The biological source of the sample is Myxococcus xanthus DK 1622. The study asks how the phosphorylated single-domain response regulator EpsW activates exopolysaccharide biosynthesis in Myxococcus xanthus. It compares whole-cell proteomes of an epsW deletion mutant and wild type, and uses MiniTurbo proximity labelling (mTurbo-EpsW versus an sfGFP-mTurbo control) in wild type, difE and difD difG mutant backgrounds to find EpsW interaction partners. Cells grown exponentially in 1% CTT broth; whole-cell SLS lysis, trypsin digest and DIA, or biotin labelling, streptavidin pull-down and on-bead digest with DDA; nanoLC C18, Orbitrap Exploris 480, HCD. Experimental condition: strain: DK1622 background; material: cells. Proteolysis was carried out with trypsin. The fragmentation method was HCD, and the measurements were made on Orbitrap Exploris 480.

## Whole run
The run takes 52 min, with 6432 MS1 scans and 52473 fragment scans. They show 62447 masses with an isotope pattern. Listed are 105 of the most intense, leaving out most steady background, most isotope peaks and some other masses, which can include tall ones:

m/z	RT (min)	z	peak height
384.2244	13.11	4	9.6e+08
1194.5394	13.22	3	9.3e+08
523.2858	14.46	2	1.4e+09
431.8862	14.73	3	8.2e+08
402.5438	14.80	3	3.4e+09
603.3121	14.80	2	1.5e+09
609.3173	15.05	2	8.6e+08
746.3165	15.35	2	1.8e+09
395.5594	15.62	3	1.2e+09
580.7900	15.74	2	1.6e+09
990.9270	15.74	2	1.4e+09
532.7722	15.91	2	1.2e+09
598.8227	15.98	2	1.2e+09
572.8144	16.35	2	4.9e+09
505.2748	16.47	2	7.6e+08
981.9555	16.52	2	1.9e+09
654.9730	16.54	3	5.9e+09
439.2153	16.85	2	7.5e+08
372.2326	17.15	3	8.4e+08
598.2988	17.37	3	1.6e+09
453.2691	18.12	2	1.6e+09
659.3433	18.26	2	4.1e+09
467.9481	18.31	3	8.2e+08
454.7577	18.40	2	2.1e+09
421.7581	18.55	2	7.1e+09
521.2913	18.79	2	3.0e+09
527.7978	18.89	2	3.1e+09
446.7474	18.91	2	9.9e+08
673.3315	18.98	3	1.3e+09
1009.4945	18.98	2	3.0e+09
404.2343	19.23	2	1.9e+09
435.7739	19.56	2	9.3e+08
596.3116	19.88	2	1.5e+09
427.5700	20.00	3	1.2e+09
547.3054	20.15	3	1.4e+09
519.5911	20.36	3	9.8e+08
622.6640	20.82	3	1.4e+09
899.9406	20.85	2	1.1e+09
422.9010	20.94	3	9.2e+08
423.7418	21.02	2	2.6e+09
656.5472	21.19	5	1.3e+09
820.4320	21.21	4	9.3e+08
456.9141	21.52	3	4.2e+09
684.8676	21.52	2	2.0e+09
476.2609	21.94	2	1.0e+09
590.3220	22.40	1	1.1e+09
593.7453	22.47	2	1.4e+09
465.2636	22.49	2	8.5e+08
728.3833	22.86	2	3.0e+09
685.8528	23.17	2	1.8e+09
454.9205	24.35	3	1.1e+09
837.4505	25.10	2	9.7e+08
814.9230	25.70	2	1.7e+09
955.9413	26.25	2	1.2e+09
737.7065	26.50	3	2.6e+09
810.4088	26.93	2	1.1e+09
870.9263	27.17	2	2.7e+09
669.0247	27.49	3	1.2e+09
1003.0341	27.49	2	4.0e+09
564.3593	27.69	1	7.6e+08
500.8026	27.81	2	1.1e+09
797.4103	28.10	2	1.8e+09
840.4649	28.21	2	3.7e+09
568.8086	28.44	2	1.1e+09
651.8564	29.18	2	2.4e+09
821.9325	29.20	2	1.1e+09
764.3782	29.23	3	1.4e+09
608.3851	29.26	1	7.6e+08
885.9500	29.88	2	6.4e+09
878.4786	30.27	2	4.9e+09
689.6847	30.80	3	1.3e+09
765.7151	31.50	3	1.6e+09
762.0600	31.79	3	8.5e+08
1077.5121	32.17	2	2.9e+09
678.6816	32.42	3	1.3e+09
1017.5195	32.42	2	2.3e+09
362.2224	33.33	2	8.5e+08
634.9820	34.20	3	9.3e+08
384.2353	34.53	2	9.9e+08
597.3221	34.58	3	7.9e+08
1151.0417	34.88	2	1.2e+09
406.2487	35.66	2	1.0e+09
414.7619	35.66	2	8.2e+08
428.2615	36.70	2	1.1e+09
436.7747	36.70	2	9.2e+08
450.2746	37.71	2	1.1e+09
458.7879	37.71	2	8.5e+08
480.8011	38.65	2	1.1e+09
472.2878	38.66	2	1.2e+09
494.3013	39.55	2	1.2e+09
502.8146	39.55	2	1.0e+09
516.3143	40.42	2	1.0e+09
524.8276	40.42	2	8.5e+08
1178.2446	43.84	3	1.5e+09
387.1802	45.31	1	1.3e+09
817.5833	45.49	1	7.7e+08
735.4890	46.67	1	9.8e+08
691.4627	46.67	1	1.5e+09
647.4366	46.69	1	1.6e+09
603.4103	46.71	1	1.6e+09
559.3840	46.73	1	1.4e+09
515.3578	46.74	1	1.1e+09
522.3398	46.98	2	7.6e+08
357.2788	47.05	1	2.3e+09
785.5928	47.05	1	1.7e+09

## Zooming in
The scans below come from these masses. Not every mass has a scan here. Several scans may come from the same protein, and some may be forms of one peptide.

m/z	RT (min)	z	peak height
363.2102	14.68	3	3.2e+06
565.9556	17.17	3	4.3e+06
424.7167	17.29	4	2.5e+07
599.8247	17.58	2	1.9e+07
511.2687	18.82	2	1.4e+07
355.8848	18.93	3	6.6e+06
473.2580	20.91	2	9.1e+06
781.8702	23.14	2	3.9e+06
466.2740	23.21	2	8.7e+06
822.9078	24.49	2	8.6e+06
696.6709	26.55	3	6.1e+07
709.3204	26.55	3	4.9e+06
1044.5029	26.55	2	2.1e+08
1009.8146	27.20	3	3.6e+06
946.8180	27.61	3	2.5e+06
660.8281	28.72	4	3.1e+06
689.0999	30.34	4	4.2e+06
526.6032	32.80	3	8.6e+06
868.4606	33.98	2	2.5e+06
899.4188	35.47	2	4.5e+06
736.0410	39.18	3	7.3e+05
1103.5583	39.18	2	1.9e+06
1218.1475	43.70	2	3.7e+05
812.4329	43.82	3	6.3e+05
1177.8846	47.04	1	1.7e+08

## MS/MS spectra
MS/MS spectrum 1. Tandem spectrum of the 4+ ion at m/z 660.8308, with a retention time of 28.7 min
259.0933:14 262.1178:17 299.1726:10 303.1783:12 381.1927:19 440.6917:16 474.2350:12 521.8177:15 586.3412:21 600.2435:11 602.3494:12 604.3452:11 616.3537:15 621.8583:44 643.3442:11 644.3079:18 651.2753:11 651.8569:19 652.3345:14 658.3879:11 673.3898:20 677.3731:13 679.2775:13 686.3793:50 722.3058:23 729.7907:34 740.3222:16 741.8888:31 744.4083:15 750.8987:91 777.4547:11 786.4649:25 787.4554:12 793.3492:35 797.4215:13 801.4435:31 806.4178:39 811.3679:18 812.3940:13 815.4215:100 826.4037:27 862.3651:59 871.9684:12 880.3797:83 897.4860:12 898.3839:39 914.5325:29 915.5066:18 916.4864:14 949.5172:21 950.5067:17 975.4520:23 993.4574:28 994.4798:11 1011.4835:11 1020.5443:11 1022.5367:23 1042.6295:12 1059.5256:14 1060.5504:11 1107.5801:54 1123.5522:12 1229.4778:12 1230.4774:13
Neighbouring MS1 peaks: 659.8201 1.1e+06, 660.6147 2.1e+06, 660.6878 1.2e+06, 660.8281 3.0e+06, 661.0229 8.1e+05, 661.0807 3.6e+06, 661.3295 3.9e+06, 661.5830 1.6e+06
Proposed peptide: ESVDHTAASIEEEAEKIQANELVK
How sure: firm
From: PspA/IM30 family protein (MXAN_5703, Q1D0I2)
Fragment annotation: y5 = 602.3494; y6 +A = 673.3898; y7 +Q = 801.4435; y8 +I = 914.5325; y9 +K = 1042.6295; y9^2 = 521.8177; y10^2 +E = 586.3412; y11^2 +A = 621.8583; y12^2 +E = 686.3793; y13^2 +E = 750.8987; y14^2 +E = 815.4215; y15^2 +I = 871.9684; b7 = 740.3222; b8 +A = 811.3679; b9 +S = 898.3839; b10 +I = 1011.4835; y12-H2O^2 = 677.3731; y13-H2O^2 = 741.8888; y14-H2O^2 = 806.4178; b6-H2O = 651.2753; b7-H2O = 722.3058; b8-H2O = 793.3492; b9-H2O = 880.3797; b9-H2O^2 = 440.6917; b10-H2O = 993.4574; b18-H2O^2 = 975.4520; internal EE = 259.0933

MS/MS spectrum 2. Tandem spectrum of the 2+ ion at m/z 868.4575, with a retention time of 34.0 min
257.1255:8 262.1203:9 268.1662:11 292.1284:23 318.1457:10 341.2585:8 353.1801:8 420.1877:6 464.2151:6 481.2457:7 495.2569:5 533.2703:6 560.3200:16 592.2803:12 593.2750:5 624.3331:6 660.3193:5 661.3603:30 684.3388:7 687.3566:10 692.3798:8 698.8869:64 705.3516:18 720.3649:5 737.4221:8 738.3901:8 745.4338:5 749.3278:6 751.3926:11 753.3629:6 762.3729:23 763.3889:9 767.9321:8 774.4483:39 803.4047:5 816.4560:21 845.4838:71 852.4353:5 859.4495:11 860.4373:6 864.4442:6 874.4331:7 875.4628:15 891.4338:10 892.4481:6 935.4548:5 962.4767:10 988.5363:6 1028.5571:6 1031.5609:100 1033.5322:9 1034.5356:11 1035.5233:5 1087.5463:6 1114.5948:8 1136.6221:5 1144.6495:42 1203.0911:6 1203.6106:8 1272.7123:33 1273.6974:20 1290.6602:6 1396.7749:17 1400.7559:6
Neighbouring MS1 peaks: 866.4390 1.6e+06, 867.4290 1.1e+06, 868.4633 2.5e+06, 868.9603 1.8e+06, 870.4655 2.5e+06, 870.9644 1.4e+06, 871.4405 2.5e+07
Proposed peptide: ATYQQLWALTSQVAR
How sure: firm
From: AMP-binding enzyme (MXAN_1573, Q1DBZ8)
Fragment annotation: y5 = 560.3200; y6 +T = 661.3603; y7 +L = 774.4483; y8 +A = 845.4838; y9 +W = 1031.5609; y10 +L = 1144.6495; y11 +Q = 1272.7123; y12 +Q = 1400.7559; b4 = 464.2151; b5 +Q = 592.2803; b6 +L = 705.3516; b7 +W = 891.4338; b8 +A = 962.4767; y12-NH3^2 = 692.3798; b3-H2O = 318.1457; b6-H2O = 687.3566; p-H2O^2 = 859.4495; internal QQ = 257.1255; internal YQ = 292.1284; internal YQQ = 420.1877; internal YQQL = 533.2703

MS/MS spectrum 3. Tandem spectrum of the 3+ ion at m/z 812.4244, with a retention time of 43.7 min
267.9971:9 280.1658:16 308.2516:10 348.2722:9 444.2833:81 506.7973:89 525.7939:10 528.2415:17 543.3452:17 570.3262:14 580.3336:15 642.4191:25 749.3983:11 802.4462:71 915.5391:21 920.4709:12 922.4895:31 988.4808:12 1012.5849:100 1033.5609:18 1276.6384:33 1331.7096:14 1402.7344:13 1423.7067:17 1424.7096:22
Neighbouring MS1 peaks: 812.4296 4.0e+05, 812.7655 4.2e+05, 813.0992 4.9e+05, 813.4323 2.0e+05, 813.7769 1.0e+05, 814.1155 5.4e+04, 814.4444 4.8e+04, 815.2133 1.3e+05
Proposed peptide: GVGFFQIGGGIAGDFPIC(+57.02)VVPSIK
How sure: good
From: Deoxyhypusine synthase family protein (MXAN_1678, Q1DBP3)
Fragment annotation: y4 = 444.2833; y5 +V = 543.3452; y6 +V = 642.4191; y7 +C(+57.02) = 802.4462; y8 +I = 915.5391; y9 +P = 1012.5849; y9^2 = 506.7973; y10^2 +F = 580.3336; y12 +GD = 1331.7096; y13 +A = 1402.7344; b7 = 749.3983; b10 +GGG = 920.4709; b11 +I = 1033.5609; b14 +AGD = 1276.6384; b15 +F = 1423.7067; b15 13C = 1424.7096

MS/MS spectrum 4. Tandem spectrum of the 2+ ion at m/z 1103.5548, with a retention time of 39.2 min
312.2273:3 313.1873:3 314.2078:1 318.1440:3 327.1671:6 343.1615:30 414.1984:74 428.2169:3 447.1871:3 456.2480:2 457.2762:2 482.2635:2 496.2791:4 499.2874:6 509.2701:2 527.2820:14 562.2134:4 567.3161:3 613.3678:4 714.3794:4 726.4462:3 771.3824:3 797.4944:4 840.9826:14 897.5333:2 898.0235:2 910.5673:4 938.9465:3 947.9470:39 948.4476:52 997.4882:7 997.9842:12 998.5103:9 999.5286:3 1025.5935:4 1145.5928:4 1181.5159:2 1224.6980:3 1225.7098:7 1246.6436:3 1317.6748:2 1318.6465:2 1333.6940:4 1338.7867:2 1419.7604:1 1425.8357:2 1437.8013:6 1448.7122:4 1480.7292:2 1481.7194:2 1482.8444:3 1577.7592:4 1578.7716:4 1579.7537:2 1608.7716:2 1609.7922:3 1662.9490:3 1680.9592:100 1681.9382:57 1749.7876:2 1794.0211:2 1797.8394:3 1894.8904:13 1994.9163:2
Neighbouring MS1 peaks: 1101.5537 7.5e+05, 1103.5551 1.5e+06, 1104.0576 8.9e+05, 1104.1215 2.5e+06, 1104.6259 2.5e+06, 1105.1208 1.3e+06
Proposed peptide: IVVPGYEDSTFGNIFASYVK
How sure: firm
From: Deoxyhypusine synthase family protein (MXAN_1678, Q1DBP3)
Fragment annotation: y4 = 496.2791; y5 +A = 567.3161; y6 +F = 714.3794; y10 = 1145.5928; y11 +T = 1246.6436; y12 +S = 1333.6940; y13 +D = 1448.7122; y14 +E = 1577.7592; y17 +PGY = 1894.8904; y17^2 = 947.9470; y18^2 +V = 997.4882; b3 +IVV = 312.2273; b17 = 1797.8394; y17-H2O^2 = 938.9465; y17^2 13C = 948.4476; y18^2 13C = 997.9842; y14 13C = 1578.7716

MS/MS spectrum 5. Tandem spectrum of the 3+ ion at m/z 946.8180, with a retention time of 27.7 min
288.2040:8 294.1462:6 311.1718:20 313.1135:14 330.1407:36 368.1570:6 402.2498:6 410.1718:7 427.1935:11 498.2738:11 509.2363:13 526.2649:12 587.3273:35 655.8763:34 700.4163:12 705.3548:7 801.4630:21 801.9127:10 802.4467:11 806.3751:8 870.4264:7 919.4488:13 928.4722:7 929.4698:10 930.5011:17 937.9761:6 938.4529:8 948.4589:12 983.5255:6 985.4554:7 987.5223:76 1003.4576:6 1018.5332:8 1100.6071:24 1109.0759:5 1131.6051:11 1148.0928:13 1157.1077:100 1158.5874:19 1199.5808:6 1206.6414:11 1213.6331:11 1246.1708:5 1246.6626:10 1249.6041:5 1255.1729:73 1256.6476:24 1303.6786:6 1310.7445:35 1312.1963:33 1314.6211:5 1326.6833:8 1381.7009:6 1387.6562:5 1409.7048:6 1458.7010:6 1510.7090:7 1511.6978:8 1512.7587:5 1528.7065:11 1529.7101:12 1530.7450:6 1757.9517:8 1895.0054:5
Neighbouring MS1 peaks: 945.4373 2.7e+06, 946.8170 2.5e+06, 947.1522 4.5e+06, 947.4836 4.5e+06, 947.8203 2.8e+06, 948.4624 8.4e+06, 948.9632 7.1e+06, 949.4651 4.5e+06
Proposed peptide: SQNPVPSYAHGTSTTPLLGETIGQNLR
How sure: firm
From: AMP-binding enzyme (MXAN_1573, Q1DBZ8)
Fragment annotation: y2 +LR = 288.2040; y3 +N = 402.2498; y5 +GQ = 587.3273; y6 +I = 700.4163; y7 +T = 801.4630; y8 +E = 930.5011; y9 +G = 987.5223; y10 +L = 1100.6071; y12 +PL = 1310.7445; y12^2 = 655.8763; y17 = 1757.9517; y18 +H = 1895.0054; y19^2 +A = 983.5255; y22^2 +PSY = 1157.1077; y23^2 +V = 1206.6414; y24^2 +P = 1255.1729; y25^2 +N = 1312.1963; b3 +SQN = 330.1407; b4 +P = 427.1935; b5 +V = 526.2649; b15 = 1528.7065; y22-H2O^2 = 1148.0928; y24-H2O^2 = 1246.1708; y24-NH3^2 = 1246.6626; y25-NH3^2 = 1303.6786; b3-NH3 = 313.1135; b4-NH3 = 410.1718; b5-NH3 = 509.2363; b15-H2O = 1510.7090; b15-NH3 = 1511.6978; internal NPV = 311.1718; b15 13C = 1529.7101

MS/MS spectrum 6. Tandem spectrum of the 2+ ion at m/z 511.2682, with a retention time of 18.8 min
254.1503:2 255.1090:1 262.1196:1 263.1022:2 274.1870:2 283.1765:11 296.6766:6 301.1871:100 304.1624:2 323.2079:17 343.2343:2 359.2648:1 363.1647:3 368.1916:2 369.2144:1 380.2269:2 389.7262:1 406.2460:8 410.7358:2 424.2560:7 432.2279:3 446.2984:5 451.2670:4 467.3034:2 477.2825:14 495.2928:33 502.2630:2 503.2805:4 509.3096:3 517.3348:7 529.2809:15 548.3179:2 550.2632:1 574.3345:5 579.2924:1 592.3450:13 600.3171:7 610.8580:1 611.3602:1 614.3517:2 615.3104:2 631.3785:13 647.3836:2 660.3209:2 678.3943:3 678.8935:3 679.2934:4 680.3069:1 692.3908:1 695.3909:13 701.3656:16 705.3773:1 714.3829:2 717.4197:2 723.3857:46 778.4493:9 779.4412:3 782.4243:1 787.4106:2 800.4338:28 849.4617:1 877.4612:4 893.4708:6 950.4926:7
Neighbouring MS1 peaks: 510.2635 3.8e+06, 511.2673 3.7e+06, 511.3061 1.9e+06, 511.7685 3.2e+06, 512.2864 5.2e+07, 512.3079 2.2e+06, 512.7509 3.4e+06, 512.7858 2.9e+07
Proposed peptide: AGDFNASIVK
How sure: good
From: Deoxyhypusine synthase family protein (MXAN_1678, Q1DBP3)
Fragment annotation: y3 +IVK = 359.2648; y4 +S = 446.2984; y5 +A = 517.3348; y6 +N = 631.3785; y7 +F = 778.4493; y7^2 = 389.7262; y8 +D = 893.4708; y9 +G = 950.4926; y6-NH3 = 614.3517; p-H2O^2 = 502.2630

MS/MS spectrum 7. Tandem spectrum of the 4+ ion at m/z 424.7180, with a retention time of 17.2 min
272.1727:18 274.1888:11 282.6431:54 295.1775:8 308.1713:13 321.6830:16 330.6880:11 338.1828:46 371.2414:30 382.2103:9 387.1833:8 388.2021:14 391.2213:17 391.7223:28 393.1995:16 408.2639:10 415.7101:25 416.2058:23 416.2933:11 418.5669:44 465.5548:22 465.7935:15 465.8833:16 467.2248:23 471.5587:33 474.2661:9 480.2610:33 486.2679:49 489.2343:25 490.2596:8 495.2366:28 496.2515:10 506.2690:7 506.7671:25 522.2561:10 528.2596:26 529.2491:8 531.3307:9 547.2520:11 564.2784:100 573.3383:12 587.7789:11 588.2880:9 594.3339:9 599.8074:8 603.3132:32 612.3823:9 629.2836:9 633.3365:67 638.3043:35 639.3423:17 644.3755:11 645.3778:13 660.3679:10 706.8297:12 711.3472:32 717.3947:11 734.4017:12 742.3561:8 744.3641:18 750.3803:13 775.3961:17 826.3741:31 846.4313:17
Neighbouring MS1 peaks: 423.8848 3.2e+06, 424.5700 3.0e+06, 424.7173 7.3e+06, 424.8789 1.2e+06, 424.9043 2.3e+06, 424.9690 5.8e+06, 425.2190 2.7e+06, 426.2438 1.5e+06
Proposed peptide: LVAHTGYKDFPEYR
How sure: firm
From: Deoxyhypusine synthase family protein (MXAN_1678, Q1DBP3)
Fragment annotation: y2 +YR = 338.1828; y3 +E = 467.2248; y4 +P = 564.2784; y4^2 = 282.6431; y5 +F = 711.3472; y6 +D = 826.3741; y9^2 +GYK = 587.7789; y10^2 +T = 638.3043; y11^2 +H = 706.8297; y11^3 = 471.5587; y12^2 +A = 742.3561; y12^3 = 495.2366; y13^3 +V = 528.2596; y4-NH3 = 547.2520; internal VAH = 308.1713

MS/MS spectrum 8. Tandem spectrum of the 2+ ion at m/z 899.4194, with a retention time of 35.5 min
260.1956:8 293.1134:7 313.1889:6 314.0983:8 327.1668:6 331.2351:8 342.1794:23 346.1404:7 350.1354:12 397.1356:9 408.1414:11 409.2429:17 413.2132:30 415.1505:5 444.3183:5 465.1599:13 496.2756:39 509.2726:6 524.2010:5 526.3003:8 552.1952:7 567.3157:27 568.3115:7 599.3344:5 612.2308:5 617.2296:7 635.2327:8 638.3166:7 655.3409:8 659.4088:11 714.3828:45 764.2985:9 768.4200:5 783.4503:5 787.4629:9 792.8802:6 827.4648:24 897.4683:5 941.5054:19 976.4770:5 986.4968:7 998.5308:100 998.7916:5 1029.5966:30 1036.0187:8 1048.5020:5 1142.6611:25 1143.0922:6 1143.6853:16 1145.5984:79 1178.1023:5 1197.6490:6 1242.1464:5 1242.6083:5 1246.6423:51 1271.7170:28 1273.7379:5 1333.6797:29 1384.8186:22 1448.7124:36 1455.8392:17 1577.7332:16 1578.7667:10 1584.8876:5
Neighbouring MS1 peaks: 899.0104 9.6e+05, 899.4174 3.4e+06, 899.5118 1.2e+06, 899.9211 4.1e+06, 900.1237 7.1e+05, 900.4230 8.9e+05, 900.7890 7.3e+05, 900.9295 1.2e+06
Compared with scan 4, this peptide measures about 408.27 Da lighter. The peaks in common include that scan's y4, y5, y6, y10, y11, y12, y13 and y14.
Proposed peptide: GYEDSTFGNIFASYVK
How sure: firm
From: Deoxyhypusine synthase family protein (MXAN_1678, Q1DBP3)
Fragment annotation: y3 +YVK = 409.2429; y4 +S = 496.2756; y5 +A = 567.3157; y6 +F = 714.3828; y7 +I = 827.4648; y8 +N = 941.5054; y9 +G = 998.5308; y10 +F = 1145.5984; y11 +T = 1246.6423; y12 +S = 1333.6797; y13 +D = 1448.7124; y14 +E = 1577.7332; b3 +GYE = 350.1354; b4 +D = 465.1599; b5 +S = 552.1952; b6-H2O = 635.2327; a5 = 524.2010; internal YE = 293.1134; internal YED = 408.1414

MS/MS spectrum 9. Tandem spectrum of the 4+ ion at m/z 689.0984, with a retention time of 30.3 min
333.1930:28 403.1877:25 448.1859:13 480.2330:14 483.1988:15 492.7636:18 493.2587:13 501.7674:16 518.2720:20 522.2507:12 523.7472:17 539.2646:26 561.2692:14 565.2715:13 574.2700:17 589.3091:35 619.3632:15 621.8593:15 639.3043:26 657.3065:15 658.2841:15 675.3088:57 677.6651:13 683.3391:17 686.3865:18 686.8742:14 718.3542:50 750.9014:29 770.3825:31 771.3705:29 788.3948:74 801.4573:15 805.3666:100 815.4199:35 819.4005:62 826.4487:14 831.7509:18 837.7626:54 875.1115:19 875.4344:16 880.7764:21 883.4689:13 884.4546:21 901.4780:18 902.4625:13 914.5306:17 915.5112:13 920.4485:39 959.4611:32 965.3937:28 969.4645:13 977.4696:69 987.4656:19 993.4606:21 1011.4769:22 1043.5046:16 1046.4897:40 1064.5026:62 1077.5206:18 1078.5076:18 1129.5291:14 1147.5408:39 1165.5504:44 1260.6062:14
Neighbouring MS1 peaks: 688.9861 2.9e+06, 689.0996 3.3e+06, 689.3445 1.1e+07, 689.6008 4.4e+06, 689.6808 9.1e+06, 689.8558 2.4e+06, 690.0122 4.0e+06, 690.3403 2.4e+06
Relative to scan 1, this peptide measures about 113.07 Da heavier. Recurring here: that scan's y7, y8, y11^2, y12^2, y13^2 and y14^2. Moved by the same mass: scan 1's b9 to 1011.4769 (b10 here).
Proposed peptide: LESVDHTAASIEEEAEKIQANELVK
How sure: good
From: PspA/IM30 family protein (MXAN_5703, Q1D0I2)
Fragment annotation: y7 = 801.4573; y8 +I = 914.5306; y11^2 +AEK = 621.8593; y12^2 +E = 686.3865; y13^2 +E = 750.9014; y14^2 +E = 815.4199; y23^3 = 837.7626; y24^3 +E = 880.7764; b10 = 1011.4769; b17^2 = 920.4485; b10-H2O = 993.4606

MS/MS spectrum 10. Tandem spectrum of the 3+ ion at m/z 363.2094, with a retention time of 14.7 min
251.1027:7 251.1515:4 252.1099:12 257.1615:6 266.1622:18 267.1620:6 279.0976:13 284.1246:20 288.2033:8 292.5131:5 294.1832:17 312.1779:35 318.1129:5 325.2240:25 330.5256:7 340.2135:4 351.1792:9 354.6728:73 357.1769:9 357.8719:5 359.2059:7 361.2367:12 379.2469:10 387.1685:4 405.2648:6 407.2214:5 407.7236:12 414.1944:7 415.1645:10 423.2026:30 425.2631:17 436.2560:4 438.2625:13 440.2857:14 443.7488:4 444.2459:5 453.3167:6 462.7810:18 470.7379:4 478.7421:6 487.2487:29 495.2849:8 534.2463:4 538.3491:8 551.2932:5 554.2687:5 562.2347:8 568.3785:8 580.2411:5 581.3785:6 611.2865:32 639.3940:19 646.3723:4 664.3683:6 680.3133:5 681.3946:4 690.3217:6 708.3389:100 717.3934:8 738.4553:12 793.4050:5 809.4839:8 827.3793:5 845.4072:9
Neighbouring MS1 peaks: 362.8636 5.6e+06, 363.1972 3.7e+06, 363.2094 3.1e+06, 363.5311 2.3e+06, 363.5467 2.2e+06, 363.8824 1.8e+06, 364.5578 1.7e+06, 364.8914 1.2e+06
Proposed peptide: YDLQKPVKP
How sure: fair
From: Deoxyhypusine synthase family protein (MXAN_1678, Q1DBP3), if the peptide is right
Fragment annotation: y4 = 440.2857; y5 +K = 568.3785; y7^2 +LQ = 405.2648; y8^2 +D = 462.7810; b2 +YD = 279.0976; y3-H2O = 325.2240; y6-NH3^2 = 340.2135; a2 = 251.1027

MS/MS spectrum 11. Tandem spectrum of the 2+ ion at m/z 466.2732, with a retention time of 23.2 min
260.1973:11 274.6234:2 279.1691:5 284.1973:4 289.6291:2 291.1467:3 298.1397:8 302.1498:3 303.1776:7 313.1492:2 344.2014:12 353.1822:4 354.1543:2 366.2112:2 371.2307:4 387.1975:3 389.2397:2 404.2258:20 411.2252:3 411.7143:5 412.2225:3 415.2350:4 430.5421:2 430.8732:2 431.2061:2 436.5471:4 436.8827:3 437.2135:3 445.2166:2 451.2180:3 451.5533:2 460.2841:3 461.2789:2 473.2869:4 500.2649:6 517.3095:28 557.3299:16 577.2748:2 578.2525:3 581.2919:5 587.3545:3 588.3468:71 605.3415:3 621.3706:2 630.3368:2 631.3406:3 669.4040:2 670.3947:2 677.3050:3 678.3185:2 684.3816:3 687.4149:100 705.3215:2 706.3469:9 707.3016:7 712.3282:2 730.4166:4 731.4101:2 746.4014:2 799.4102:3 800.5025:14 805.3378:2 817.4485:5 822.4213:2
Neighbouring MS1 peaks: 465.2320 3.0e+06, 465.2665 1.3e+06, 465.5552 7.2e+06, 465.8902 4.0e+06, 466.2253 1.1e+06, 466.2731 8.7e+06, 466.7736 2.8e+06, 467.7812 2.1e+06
Proposed peptide: MLVALTGAR
How sure: firm
From: O-methyltransferase family protein (MXAN_5983, Q1CZQ5)
Fragment annotation: y3 +GAR = 303.1776; y4 +T = 404.2258; y5 +L = 517.3095; y6 +A = 588.3468; y7 +V = 687.4149; y8 +L = 800.5025; b3 +MLV = 344.2014; b4 +A = 415.2350; y4-NH3 = 387.1975; y7-H2O = 669.4040; y7-NH3 = 670.3947; internal LVA = 284.1973

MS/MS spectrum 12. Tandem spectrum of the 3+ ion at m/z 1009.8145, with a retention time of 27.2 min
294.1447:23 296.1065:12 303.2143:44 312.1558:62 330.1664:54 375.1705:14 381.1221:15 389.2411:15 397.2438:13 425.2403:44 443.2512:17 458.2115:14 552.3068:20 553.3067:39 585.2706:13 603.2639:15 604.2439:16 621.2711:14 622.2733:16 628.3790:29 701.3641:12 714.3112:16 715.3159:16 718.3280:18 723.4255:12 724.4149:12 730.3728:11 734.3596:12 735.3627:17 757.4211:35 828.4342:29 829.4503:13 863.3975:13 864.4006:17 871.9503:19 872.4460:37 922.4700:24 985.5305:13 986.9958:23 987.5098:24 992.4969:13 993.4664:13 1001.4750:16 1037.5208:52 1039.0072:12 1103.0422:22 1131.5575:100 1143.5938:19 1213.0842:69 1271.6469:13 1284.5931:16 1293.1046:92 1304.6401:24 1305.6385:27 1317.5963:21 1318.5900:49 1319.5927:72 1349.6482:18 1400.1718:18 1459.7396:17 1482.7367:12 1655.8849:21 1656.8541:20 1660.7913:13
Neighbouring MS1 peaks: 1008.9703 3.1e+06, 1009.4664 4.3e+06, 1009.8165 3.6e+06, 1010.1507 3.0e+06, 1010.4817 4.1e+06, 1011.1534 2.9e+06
Proposed peptide: EVTIC(+57.02)YGMTETSPVSTQSALDEPLDKR
How sure: firm
From: AMP-binding enzyme (MXAN_1573, Q1DBZ8)
Fragment annotation: y2 +KR = 303.2143; y5 +PLD = 628.3790; y6 +E = 757.4211; y7 +D = 872.4460; y8 +L = 985.5305; y10 +SA = 1143.5938; y13 +STQ = 1459.7396; y13^2 = 730.3728; y15^2 +PV = 828.4342; y16^2 +S = 871.9503; y17^2 +T = 922.4700; y18^2 +E = 986.9958; y19^2 +T = 1037.5208; y20^2 +M = 1103.0422; y21^2 +G = 1131.5575; y22^2 +Y = 1213.0842; y23^2 +C(+57.02) = 1293.1046; y24^2 +I = 1349.6482; y25^2 +T = 1400.1718; b3 +EVT = 330.1664; b4 +I = 443.2512; y23-NH3^2 = 1284.5931; b3-H2O = 312.1558; b4-H2O = 425.2403; b5-H2O = 585.2706; internal TIC(+57.02) = 375.1705; internal C(+57.02)YG = 381.1221

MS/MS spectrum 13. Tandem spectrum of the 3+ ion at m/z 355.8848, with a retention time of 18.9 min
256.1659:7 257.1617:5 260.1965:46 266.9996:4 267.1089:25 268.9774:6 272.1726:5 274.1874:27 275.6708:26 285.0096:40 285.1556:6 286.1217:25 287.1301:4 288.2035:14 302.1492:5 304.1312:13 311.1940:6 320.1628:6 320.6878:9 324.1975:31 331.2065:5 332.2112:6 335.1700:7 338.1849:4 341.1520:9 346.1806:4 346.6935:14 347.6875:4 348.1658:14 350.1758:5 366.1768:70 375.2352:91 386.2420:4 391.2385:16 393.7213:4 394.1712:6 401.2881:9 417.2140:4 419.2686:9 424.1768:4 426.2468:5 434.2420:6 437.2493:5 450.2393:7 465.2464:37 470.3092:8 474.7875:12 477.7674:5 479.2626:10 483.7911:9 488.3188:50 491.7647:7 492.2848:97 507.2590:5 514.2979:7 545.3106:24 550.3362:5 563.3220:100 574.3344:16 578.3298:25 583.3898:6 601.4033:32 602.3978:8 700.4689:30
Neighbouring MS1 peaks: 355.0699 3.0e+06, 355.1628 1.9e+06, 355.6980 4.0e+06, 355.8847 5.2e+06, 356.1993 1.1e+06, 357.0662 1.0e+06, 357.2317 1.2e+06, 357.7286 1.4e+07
Proposed peptide: VEHVLLTVR
How sure: firm
From: O-methyltransferase family protein (MXAN_5983, Q1CZQ5)
Fragment annotation: y2 +VR = 274.1874; y3 +T = 375.2352; y4 +L = 488.3188; y5 +L = 601.4033; y6 +V = 700.4689; y7^2 +H = 419.2686; y8^2 +E = 483.7911; b3 +VEH = 366.1768; b4 +V = 465.2464; b5 +L = 578.3298; y2-NH3 = 257.1617; y4-H2O = 470.3092; y5-H2O = 583.3898; y8-H2O^2 = 474.7875; b3-H2O = 348.1658; a3 = 338.1849; a4 = 437.2493; a5 = 550.3362; internal EHVL = 479.2626

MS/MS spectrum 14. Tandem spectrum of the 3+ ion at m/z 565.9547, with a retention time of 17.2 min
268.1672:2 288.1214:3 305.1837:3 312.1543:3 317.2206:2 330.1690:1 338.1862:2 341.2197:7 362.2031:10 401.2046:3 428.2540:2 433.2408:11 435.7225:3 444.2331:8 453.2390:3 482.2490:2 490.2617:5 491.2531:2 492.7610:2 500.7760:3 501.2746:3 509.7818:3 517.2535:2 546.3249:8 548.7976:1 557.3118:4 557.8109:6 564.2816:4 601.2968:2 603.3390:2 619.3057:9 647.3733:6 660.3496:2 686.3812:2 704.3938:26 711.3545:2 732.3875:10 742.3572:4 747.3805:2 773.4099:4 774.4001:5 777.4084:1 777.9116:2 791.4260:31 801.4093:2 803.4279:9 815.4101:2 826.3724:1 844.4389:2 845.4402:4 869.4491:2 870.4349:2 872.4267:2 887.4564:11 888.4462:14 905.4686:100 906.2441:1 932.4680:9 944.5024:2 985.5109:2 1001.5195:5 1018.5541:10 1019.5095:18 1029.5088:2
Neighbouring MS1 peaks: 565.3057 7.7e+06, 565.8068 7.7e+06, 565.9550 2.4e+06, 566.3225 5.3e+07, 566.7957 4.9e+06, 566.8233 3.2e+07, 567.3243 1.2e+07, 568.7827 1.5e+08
The same neutral mass as scan 7, at another charge and at about the same time. Shared peaks include that scan's y2, y4, y5, y6 and y12^2.
Proposed peptide: LVAHTGYKDFPEYR
How sure: good
From: Deoxyhypusine synthase family protein (MXAN_1678, Q1DBP3)
Fragment annotation: y2 +YR = 338.1862; y4 +PE = 564.2816; y5 +F = 711.3545; y6 +D = 826.3724; y12^2 = 742.3572; b9 = 985.5109
Probably mixed in: LLNSGTLAGTGK (2+), giving y3 = 305.1837; b3 = 341.2197; y4 = 362.2031; b4 = 428.2540; y5 = 433.2408; y6 = 546.3249; y7 = 647.3733; y8 = 704.3938; y9 = 791.4260; y11 = 1018.5541

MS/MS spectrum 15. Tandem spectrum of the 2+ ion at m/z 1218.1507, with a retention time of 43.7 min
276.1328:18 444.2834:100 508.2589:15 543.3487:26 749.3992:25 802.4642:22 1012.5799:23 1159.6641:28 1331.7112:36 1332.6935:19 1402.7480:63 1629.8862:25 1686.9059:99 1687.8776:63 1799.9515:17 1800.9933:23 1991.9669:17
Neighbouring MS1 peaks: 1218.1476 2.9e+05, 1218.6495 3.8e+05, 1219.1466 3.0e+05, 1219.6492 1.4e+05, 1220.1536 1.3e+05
Same neutral mass as scan 3, at another charge and at about the same time. Shared peaks include scan 3's b7, y4, y5, y7, y9, y12 and y13.
Proposed peptide: GVGFFQIGGGIAGDFPIC(+57.02)VVPSIK
How sure: good
From: Deoxyhypusine synthase family protein (MXAN_1678, Q1DBP3)
Fragment annotation: y4 = 444.2834; y5 +V = 543.3487; y7 +C(+57.02)V = 802.4642; y9 +PI = 1012.5799; y10 +F = 1159.6641; y12 +GD = 1331.7112; y13 +A = 1402.7480; y16 +GGI = 1629.8862; y17 +G = 1686.9059; y18 +I = 1799.9515; b5 = 508.2589; b7 +QI = 749.3992; b20 = 1991.9669

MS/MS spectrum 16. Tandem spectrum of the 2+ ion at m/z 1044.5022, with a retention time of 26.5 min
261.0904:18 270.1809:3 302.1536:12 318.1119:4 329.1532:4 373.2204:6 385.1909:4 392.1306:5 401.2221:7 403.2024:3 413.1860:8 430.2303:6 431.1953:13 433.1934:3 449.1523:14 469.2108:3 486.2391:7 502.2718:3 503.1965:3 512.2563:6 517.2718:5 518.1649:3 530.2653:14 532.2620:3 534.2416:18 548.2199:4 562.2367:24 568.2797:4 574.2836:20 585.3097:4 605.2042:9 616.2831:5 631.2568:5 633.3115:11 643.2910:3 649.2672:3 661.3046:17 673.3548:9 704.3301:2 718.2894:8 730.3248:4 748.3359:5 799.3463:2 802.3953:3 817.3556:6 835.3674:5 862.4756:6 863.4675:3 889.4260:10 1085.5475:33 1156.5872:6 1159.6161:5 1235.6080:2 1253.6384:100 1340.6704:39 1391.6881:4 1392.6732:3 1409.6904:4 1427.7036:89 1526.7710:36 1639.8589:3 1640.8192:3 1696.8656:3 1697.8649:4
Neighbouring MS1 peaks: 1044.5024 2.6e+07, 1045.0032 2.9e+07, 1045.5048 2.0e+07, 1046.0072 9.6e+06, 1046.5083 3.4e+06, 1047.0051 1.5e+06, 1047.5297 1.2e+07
Proposed peptide: MEMGLVSSPAPVSEVGSGPEK
How sure: firm
From: PspA/IM30 family protein (MXAN_5703, Q1D0I2)
Fragment annotation: y4 = 430.2303; y6 +GS = 574.2836; y7 +V = 673.3548; y8 +E = 802.3953; y9 +S = 889.4260; y11 +PV = 1085.5475; y12 +A = 1156.5872; y13 +P = 1253.6384; y14 +S = 1340.6704; y15 +S = 1427.7036; y16 +V = 1526.7710; y17 +L = 1639.8589; y18 +G = 1696.8656; b2 +ME = 261.0904; b3 +M = 392.1306; b4 +G = 449.1523; b5 +L = 562.2367; b6 +V = 661.3046; b7 +S = 748.3359; b8 +S = 835.3674; y10-NH3^2 = 486.2391; y15-H2O = 1409.6904; b6-H2O = 643.2910; b7-H2O = 730.3248; b8-H2O = 817.3556; a5 = 534.2416; a6 = 633.3115; internal GLV = 270.1809; internal MGL = 302.1536; internal EMG = 318.1119; internal MGLV = 401.2221; internal EMGL = 431.1953; y18 13C = 1697.8649

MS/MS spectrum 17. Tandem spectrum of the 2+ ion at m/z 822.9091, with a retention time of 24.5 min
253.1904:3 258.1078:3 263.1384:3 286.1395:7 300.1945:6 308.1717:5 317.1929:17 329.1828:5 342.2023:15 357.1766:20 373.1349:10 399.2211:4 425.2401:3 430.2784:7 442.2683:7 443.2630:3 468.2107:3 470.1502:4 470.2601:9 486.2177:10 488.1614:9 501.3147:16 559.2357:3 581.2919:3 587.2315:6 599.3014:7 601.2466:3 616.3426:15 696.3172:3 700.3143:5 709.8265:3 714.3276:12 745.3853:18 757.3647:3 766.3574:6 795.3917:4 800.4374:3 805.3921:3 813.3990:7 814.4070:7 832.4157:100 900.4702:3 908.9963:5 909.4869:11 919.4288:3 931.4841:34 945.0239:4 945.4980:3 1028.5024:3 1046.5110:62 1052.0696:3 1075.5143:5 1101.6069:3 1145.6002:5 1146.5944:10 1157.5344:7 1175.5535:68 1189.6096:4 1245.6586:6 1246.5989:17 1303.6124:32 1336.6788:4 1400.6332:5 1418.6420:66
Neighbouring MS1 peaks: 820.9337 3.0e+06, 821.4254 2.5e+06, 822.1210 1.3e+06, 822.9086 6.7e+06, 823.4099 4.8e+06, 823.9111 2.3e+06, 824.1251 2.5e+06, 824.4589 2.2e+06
Proposed peptide: LLDGAEDVSEDALAAR
How sure: firm
From: AMP-binding enzyme (MXAN_1573, Q1DBZ8)
Fragment annotation: y3 +AAR = 317.1929; y4 +L = 430.2784; y5 +A = 501.3147; y6 +D = 616.3426; y7 +E = 745.3853; y8 +S = 832.4157; y9 +V = 931.4841; y10 +D = 1046.5110; y11 +E = 1175.5535; y12 +A = 1246.5989; y13 +G = 1303.6124; y14 +D = 1418.6420; y14^2 = 709.8265; y15^2 +L = 766.3574; b3 +LLD = 342.2023; b4 +G = 399.2211; b5 +A = 470.2601; b6 +E = 599.3014; b7 +D = 714.3276; b8 +V = 813.3990; y10-H2O = 1028.5024; y11-H2O = 1157.5344; y14-H2O = 1400.6332; y15-H2O^2 = 757.3647; b6-H2O = 581.2919; b7-H2O = 696.3172; b8-H2O = 795.3917; a5 = 442.2683; internal GAE = 258.1078; internal LDG = 286.1395; internal LDGA = 357.1766; internal DGAE = 373.1349

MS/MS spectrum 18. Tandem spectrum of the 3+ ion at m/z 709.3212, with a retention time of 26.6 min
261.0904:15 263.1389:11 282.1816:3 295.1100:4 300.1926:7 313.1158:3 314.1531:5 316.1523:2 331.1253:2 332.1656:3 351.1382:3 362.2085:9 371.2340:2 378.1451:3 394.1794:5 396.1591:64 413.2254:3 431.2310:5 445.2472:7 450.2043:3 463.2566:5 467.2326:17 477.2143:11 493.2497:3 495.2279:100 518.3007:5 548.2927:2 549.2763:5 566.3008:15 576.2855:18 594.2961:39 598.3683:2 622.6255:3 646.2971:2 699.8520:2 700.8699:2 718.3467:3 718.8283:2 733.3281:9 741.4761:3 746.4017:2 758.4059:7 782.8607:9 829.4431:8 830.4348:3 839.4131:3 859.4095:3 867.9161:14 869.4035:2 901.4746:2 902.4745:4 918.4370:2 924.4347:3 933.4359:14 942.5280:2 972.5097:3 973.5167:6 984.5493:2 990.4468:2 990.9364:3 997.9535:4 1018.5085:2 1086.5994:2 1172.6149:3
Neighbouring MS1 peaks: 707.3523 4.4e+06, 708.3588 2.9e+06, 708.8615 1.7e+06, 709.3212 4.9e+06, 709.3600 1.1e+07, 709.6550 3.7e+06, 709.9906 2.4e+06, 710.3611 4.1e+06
Proposed peptide: MEMGLVSSPAPVSEVGSGPEK with a potassium ion in place of a proton (+37.956 Da) (unlocalised)
How sure: speculative
From: PspA/IM30 family protein (MXAN_5703, Q1D0I2), if the peptide is right
Fragment annotation: y13^2 = 646.2971; y15^2 +SS = 733.3281; y16^2 +V = 782.8607; y17^2 +L = 839.4131; y18^2 +G = 867.9161; y19^2 +M = 933.4359; y19^3 = 622.6255; y20^2 +E = 997.9535; b2 +ME = 261.0904; y18-NH3^2 = 859.4095; y19-H2O^2 = 924.4347

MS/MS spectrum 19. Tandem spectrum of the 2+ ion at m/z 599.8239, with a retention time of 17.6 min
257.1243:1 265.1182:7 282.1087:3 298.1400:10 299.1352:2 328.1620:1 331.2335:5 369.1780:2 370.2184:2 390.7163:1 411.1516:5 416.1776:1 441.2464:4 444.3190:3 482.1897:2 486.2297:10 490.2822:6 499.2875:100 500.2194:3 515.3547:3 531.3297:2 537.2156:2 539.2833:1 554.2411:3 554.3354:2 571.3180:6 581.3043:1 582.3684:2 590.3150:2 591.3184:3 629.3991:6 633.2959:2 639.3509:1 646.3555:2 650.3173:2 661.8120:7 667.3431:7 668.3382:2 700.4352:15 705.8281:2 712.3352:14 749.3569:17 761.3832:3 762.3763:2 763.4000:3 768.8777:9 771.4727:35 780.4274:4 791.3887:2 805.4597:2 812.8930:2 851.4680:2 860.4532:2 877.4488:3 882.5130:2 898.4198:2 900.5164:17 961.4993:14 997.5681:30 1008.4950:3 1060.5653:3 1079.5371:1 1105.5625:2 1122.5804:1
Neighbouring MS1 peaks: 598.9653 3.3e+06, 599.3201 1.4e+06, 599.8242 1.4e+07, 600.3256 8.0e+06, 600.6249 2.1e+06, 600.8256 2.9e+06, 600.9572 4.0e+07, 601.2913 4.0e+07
Proposed peptide: SNPEAANALIAK
How sure: firm
From: Deoxyhypusine synthase family protein (MXAN_1678, Q1DBP3)
Fragment annotation: y3 +IAK = 331.2335; y4 +L = 444.3190; y5 +A = 515.3547; y6 +N = 629.3991; y7 +A = 700.4352; y8 +A = 771.4727; y9 +E = 900.5164; y10 +P = 997.5681; y10^2 = 499.2875; b3 +SNP = 299.1352; y9-H2O = 882.5130; y10-H2O^2 = 490.2822; b3-NH3 = 282.1087; b4-NH3 = 411.1516; b5-NH3 = 482.1897; internal AAN = 257.1243; internal PEA = 298.1400; internal AANA = 328.1620; internal PEAA = 369.1780

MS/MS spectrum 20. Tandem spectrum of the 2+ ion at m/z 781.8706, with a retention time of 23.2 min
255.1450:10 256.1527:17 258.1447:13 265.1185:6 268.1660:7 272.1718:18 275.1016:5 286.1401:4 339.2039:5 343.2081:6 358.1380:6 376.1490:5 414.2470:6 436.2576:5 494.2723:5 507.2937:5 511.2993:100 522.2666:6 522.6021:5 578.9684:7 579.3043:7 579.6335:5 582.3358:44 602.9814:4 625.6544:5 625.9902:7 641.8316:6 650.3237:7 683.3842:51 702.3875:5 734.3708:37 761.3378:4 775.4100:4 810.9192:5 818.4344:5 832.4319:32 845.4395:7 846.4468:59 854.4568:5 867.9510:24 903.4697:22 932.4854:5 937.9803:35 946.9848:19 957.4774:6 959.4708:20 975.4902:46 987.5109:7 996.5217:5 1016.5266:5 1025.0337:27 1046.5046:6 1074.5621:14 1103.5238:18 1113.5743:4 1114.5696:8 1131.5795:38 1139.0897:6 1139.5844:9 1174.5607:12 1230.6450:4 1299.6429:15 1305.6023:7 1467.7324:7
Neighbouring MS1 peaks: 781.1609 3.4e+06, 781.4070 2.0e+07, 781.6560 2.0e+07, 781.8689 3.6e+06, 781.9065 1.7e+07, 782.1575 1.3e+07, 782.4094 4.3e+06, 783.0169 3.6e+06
Proposed peptide: TGVMAGSPC(+57.02)PVEVMK
How sure: good
From: AMP-binding enzyme (MXAN_1573, Q1DBZ8)
Fragment annotation: y6 = 702.3875; y8 +PC(+57.02) = 959.4708; y9 +S = 1046.5046; y10 +G = 1103.5238; y11 +A = 1174.5607; y12 +M = 1305.6023; b3 +TGV = 258.1447
Probably mixed in: GQGPETTIVHHAAPAPVAASVGVEYTAPAAPR (4+), giving y2 = 272.1718; y3 = 343.2081; y4 = 414.2470; y5 = 511.2993; y6 = 582.3358; y7 = 683.3842; y8 = 846.4468; y9 = 975.4902; y10 = 1074.5621; y11 = 1131.5795; y12 = 1230.6450; b13 = 1299.6429; b15 = 1467.7324

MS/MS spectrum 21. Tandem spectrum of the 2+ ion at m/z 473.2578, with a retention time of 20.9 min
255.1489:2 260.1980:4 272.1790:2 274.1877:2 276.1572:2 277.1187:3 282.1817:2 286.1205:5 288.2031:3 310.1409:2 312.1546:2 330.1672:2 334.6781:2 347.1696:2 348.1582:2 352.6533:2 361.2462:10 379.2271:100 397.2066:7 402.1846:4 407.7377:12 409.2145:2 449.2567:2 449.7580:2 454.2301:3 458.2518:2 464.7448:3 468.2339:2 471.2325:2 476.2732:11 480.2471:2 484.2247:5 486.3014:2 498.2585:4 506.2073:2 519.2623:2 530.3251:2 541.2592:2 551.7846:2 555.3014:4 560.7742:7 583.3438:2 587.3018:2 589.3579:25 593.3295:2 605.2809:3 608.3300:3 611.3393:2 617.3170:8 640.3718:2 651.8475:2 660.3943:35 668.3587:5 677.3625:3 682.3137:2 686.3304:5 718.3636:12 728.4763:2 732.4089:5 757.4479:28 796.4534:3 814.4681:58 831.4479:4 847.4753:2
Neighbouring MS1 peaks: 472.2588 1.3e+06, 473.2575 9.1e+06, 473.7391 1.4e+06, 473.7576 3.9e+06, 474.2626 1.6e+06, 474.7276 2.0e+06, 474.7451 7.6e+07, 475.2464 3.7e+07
Proposed peptide: MGPALDTLK
How sure: firm
From: O-methyltransferase family protein (MXAN_5983, Q1CZQ5)
Fragment annotation: y2 +LK = 260.1980; y3 +T = 361.2462; y4 +D = 476.2732; y5 +L = 589.3579; y6 +A = 660.3943; y7 +P = 757.4479; y7^2 = 379.2271; y8 +G = 814.4681; y8^2 = 407.7377; b3 +MGP = 286.1205; y8-H2O = 796.4534; p-NH3^2 = 464.7448; internal PAL = 282.1817; internal LDT-H2O = 312.1546; internal LDT = 330.1672; internal PALD = 397.2066; internal PALDT = 498.2585; internal PALDTL = 611.3393
Probably mixed in: ILLVDDEK (2+), giving y2 = 276.1572; y4 = 506.2073; y5 = 605.2809; y6 = 718.3636; y7 = 831.4479

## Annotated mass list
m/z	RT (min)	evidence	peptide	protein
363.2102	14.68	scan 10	YDLQKPVKP (uncertain)	Deoxyhypusine synthase family protein (Q1DBP3), if the peptide is right
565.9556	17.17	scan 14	LVAHTGYKDFPEYR	Deoxyhypusine synthase family protein (Q1DBP3)
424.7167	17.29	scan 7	LVAHTGYKDFPEYR	Deoxyhypusine synthase family protein (Q1DBP3)
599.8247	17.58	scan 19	SNPEAANALIAK	Deoxyhypusine synthase family protein (Q1DBP3)
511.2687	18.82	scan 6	AGDFNASIVK	Deoxyhypusine synthase family protein (Q1DBP3)
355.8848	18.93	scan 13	VEHVLLTVR	O-methyltransferase family protein (Q1CZQ5)
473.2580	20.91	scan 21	MGPALDTLK	O-methyltransferase family protein (Q1CZQ5)
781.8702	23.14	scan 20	TGVMAGSPC(+57.02)PVEVMK	AMP-binding enzyme (Q1DBZ8)
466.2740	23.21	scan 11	MLVALTGAR	O-methyltransferase family protein (Q1CZQ5)
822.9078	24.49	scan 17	LLDGAEDVSEDALAAR	AMP-binding enzyme (Q1DBZ8)
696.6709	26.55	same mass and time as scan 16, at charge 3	MEMGLVSSPAPVSEVGSGPEK	PspA/IM30 family protein (Q1D0I2)
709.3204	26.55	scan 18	MEMGLVSSPAPVSEVGSGPEK, carrying a potassium ion in place of a proton (+37.956 Da) at an undetermined site (only a guess)	PspA/IM30 family protein (Q1D0I2), if the peptide is right
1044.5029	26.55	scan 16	MEMGLVSSPAPVSEVGSGPEK	PspA/IM30 family protein (Q1D0I2)
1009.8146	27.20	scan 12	EVTIC(+57.02)YGMTETSPVSTQSALDEPLDKR	AMP-binding enzyme (Q1DBZ8)
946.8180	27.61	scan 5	SQNPVPSYAHGTSTTPLLGETIGQNLR	AMP-binding enzyme (Q1DBZ8)
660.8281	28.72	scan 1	ESVDHTAASIEEEAEKIQANELVK	PspA/IM30 family protein (Q1D0I2)
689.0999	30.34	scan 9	LESVDHTAASIEEEAEKIQANELVK	PspA/IM30 family protein (Q1D0I2)
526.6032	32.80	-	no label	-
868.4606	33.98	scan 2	ATYQQLWALTSQVAR	AMP-binding enzyme (Q1DBZ8)
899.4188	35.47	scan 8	GYEDSTFGNIFASYVK	Deoxyhypusine synthase family protein (Q1DBP3)
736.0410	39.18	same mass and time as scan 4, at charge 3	IVVPGYEDSTFGNIFASYVK	Deoxyhypusine synthase family protein (Q1DBP3)
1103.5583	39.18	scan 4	IVVPGYEDSTFGNIFASYVK	Deoxyhypusine synthase family protein (Q1DBP3)
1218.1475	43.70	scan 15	GVGFFQIGGGIAGDFPIC(+57.02)VVPSIK	Deoxyhypusine synthase family protein (Q1DBP3)
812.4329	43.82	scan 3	GVGFFQIGGGIAGDFPIC(+57.02)VVPSIK	Deoxyhypusine synthase family protein (Q1DBP3)
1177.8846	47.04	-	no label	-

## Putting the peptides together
- Scans 1, 9 and 16: 3 peptides of PspA/IM30 family protein (MXAN_5703, Q1D0I2). These scans cover residues 188-212 and 216-236 of its 245 residues. Scan 18 may belong here too.
- Scans 2, 5, 12, 17 and 20: 5 peptides of AMP-binding enzyme (MXAN_1573, Q1DBZ8). These scans cover residues 5-31, 52-66, 165-180, 307-321 and 331-357 of its 552 residues.
- Scans 3, 4, 6, 7, 8, 14, 15 and 19: 6 peptides of Deoxyhypusine synthase family protein (MXAN_1678, Q1DBP3). These scans cover residues 84-97, 184-213, 234-257 and 326-337 of its 340 residues. Scan 10 may belong here too.
- Scans 11, 13 and 21: 3 peptides of O-methyltransferase family protein (MXAN_5983, Q1CZQ5). These scans cover residues 54-62, 118-126 and 196-204 of its 213 residues.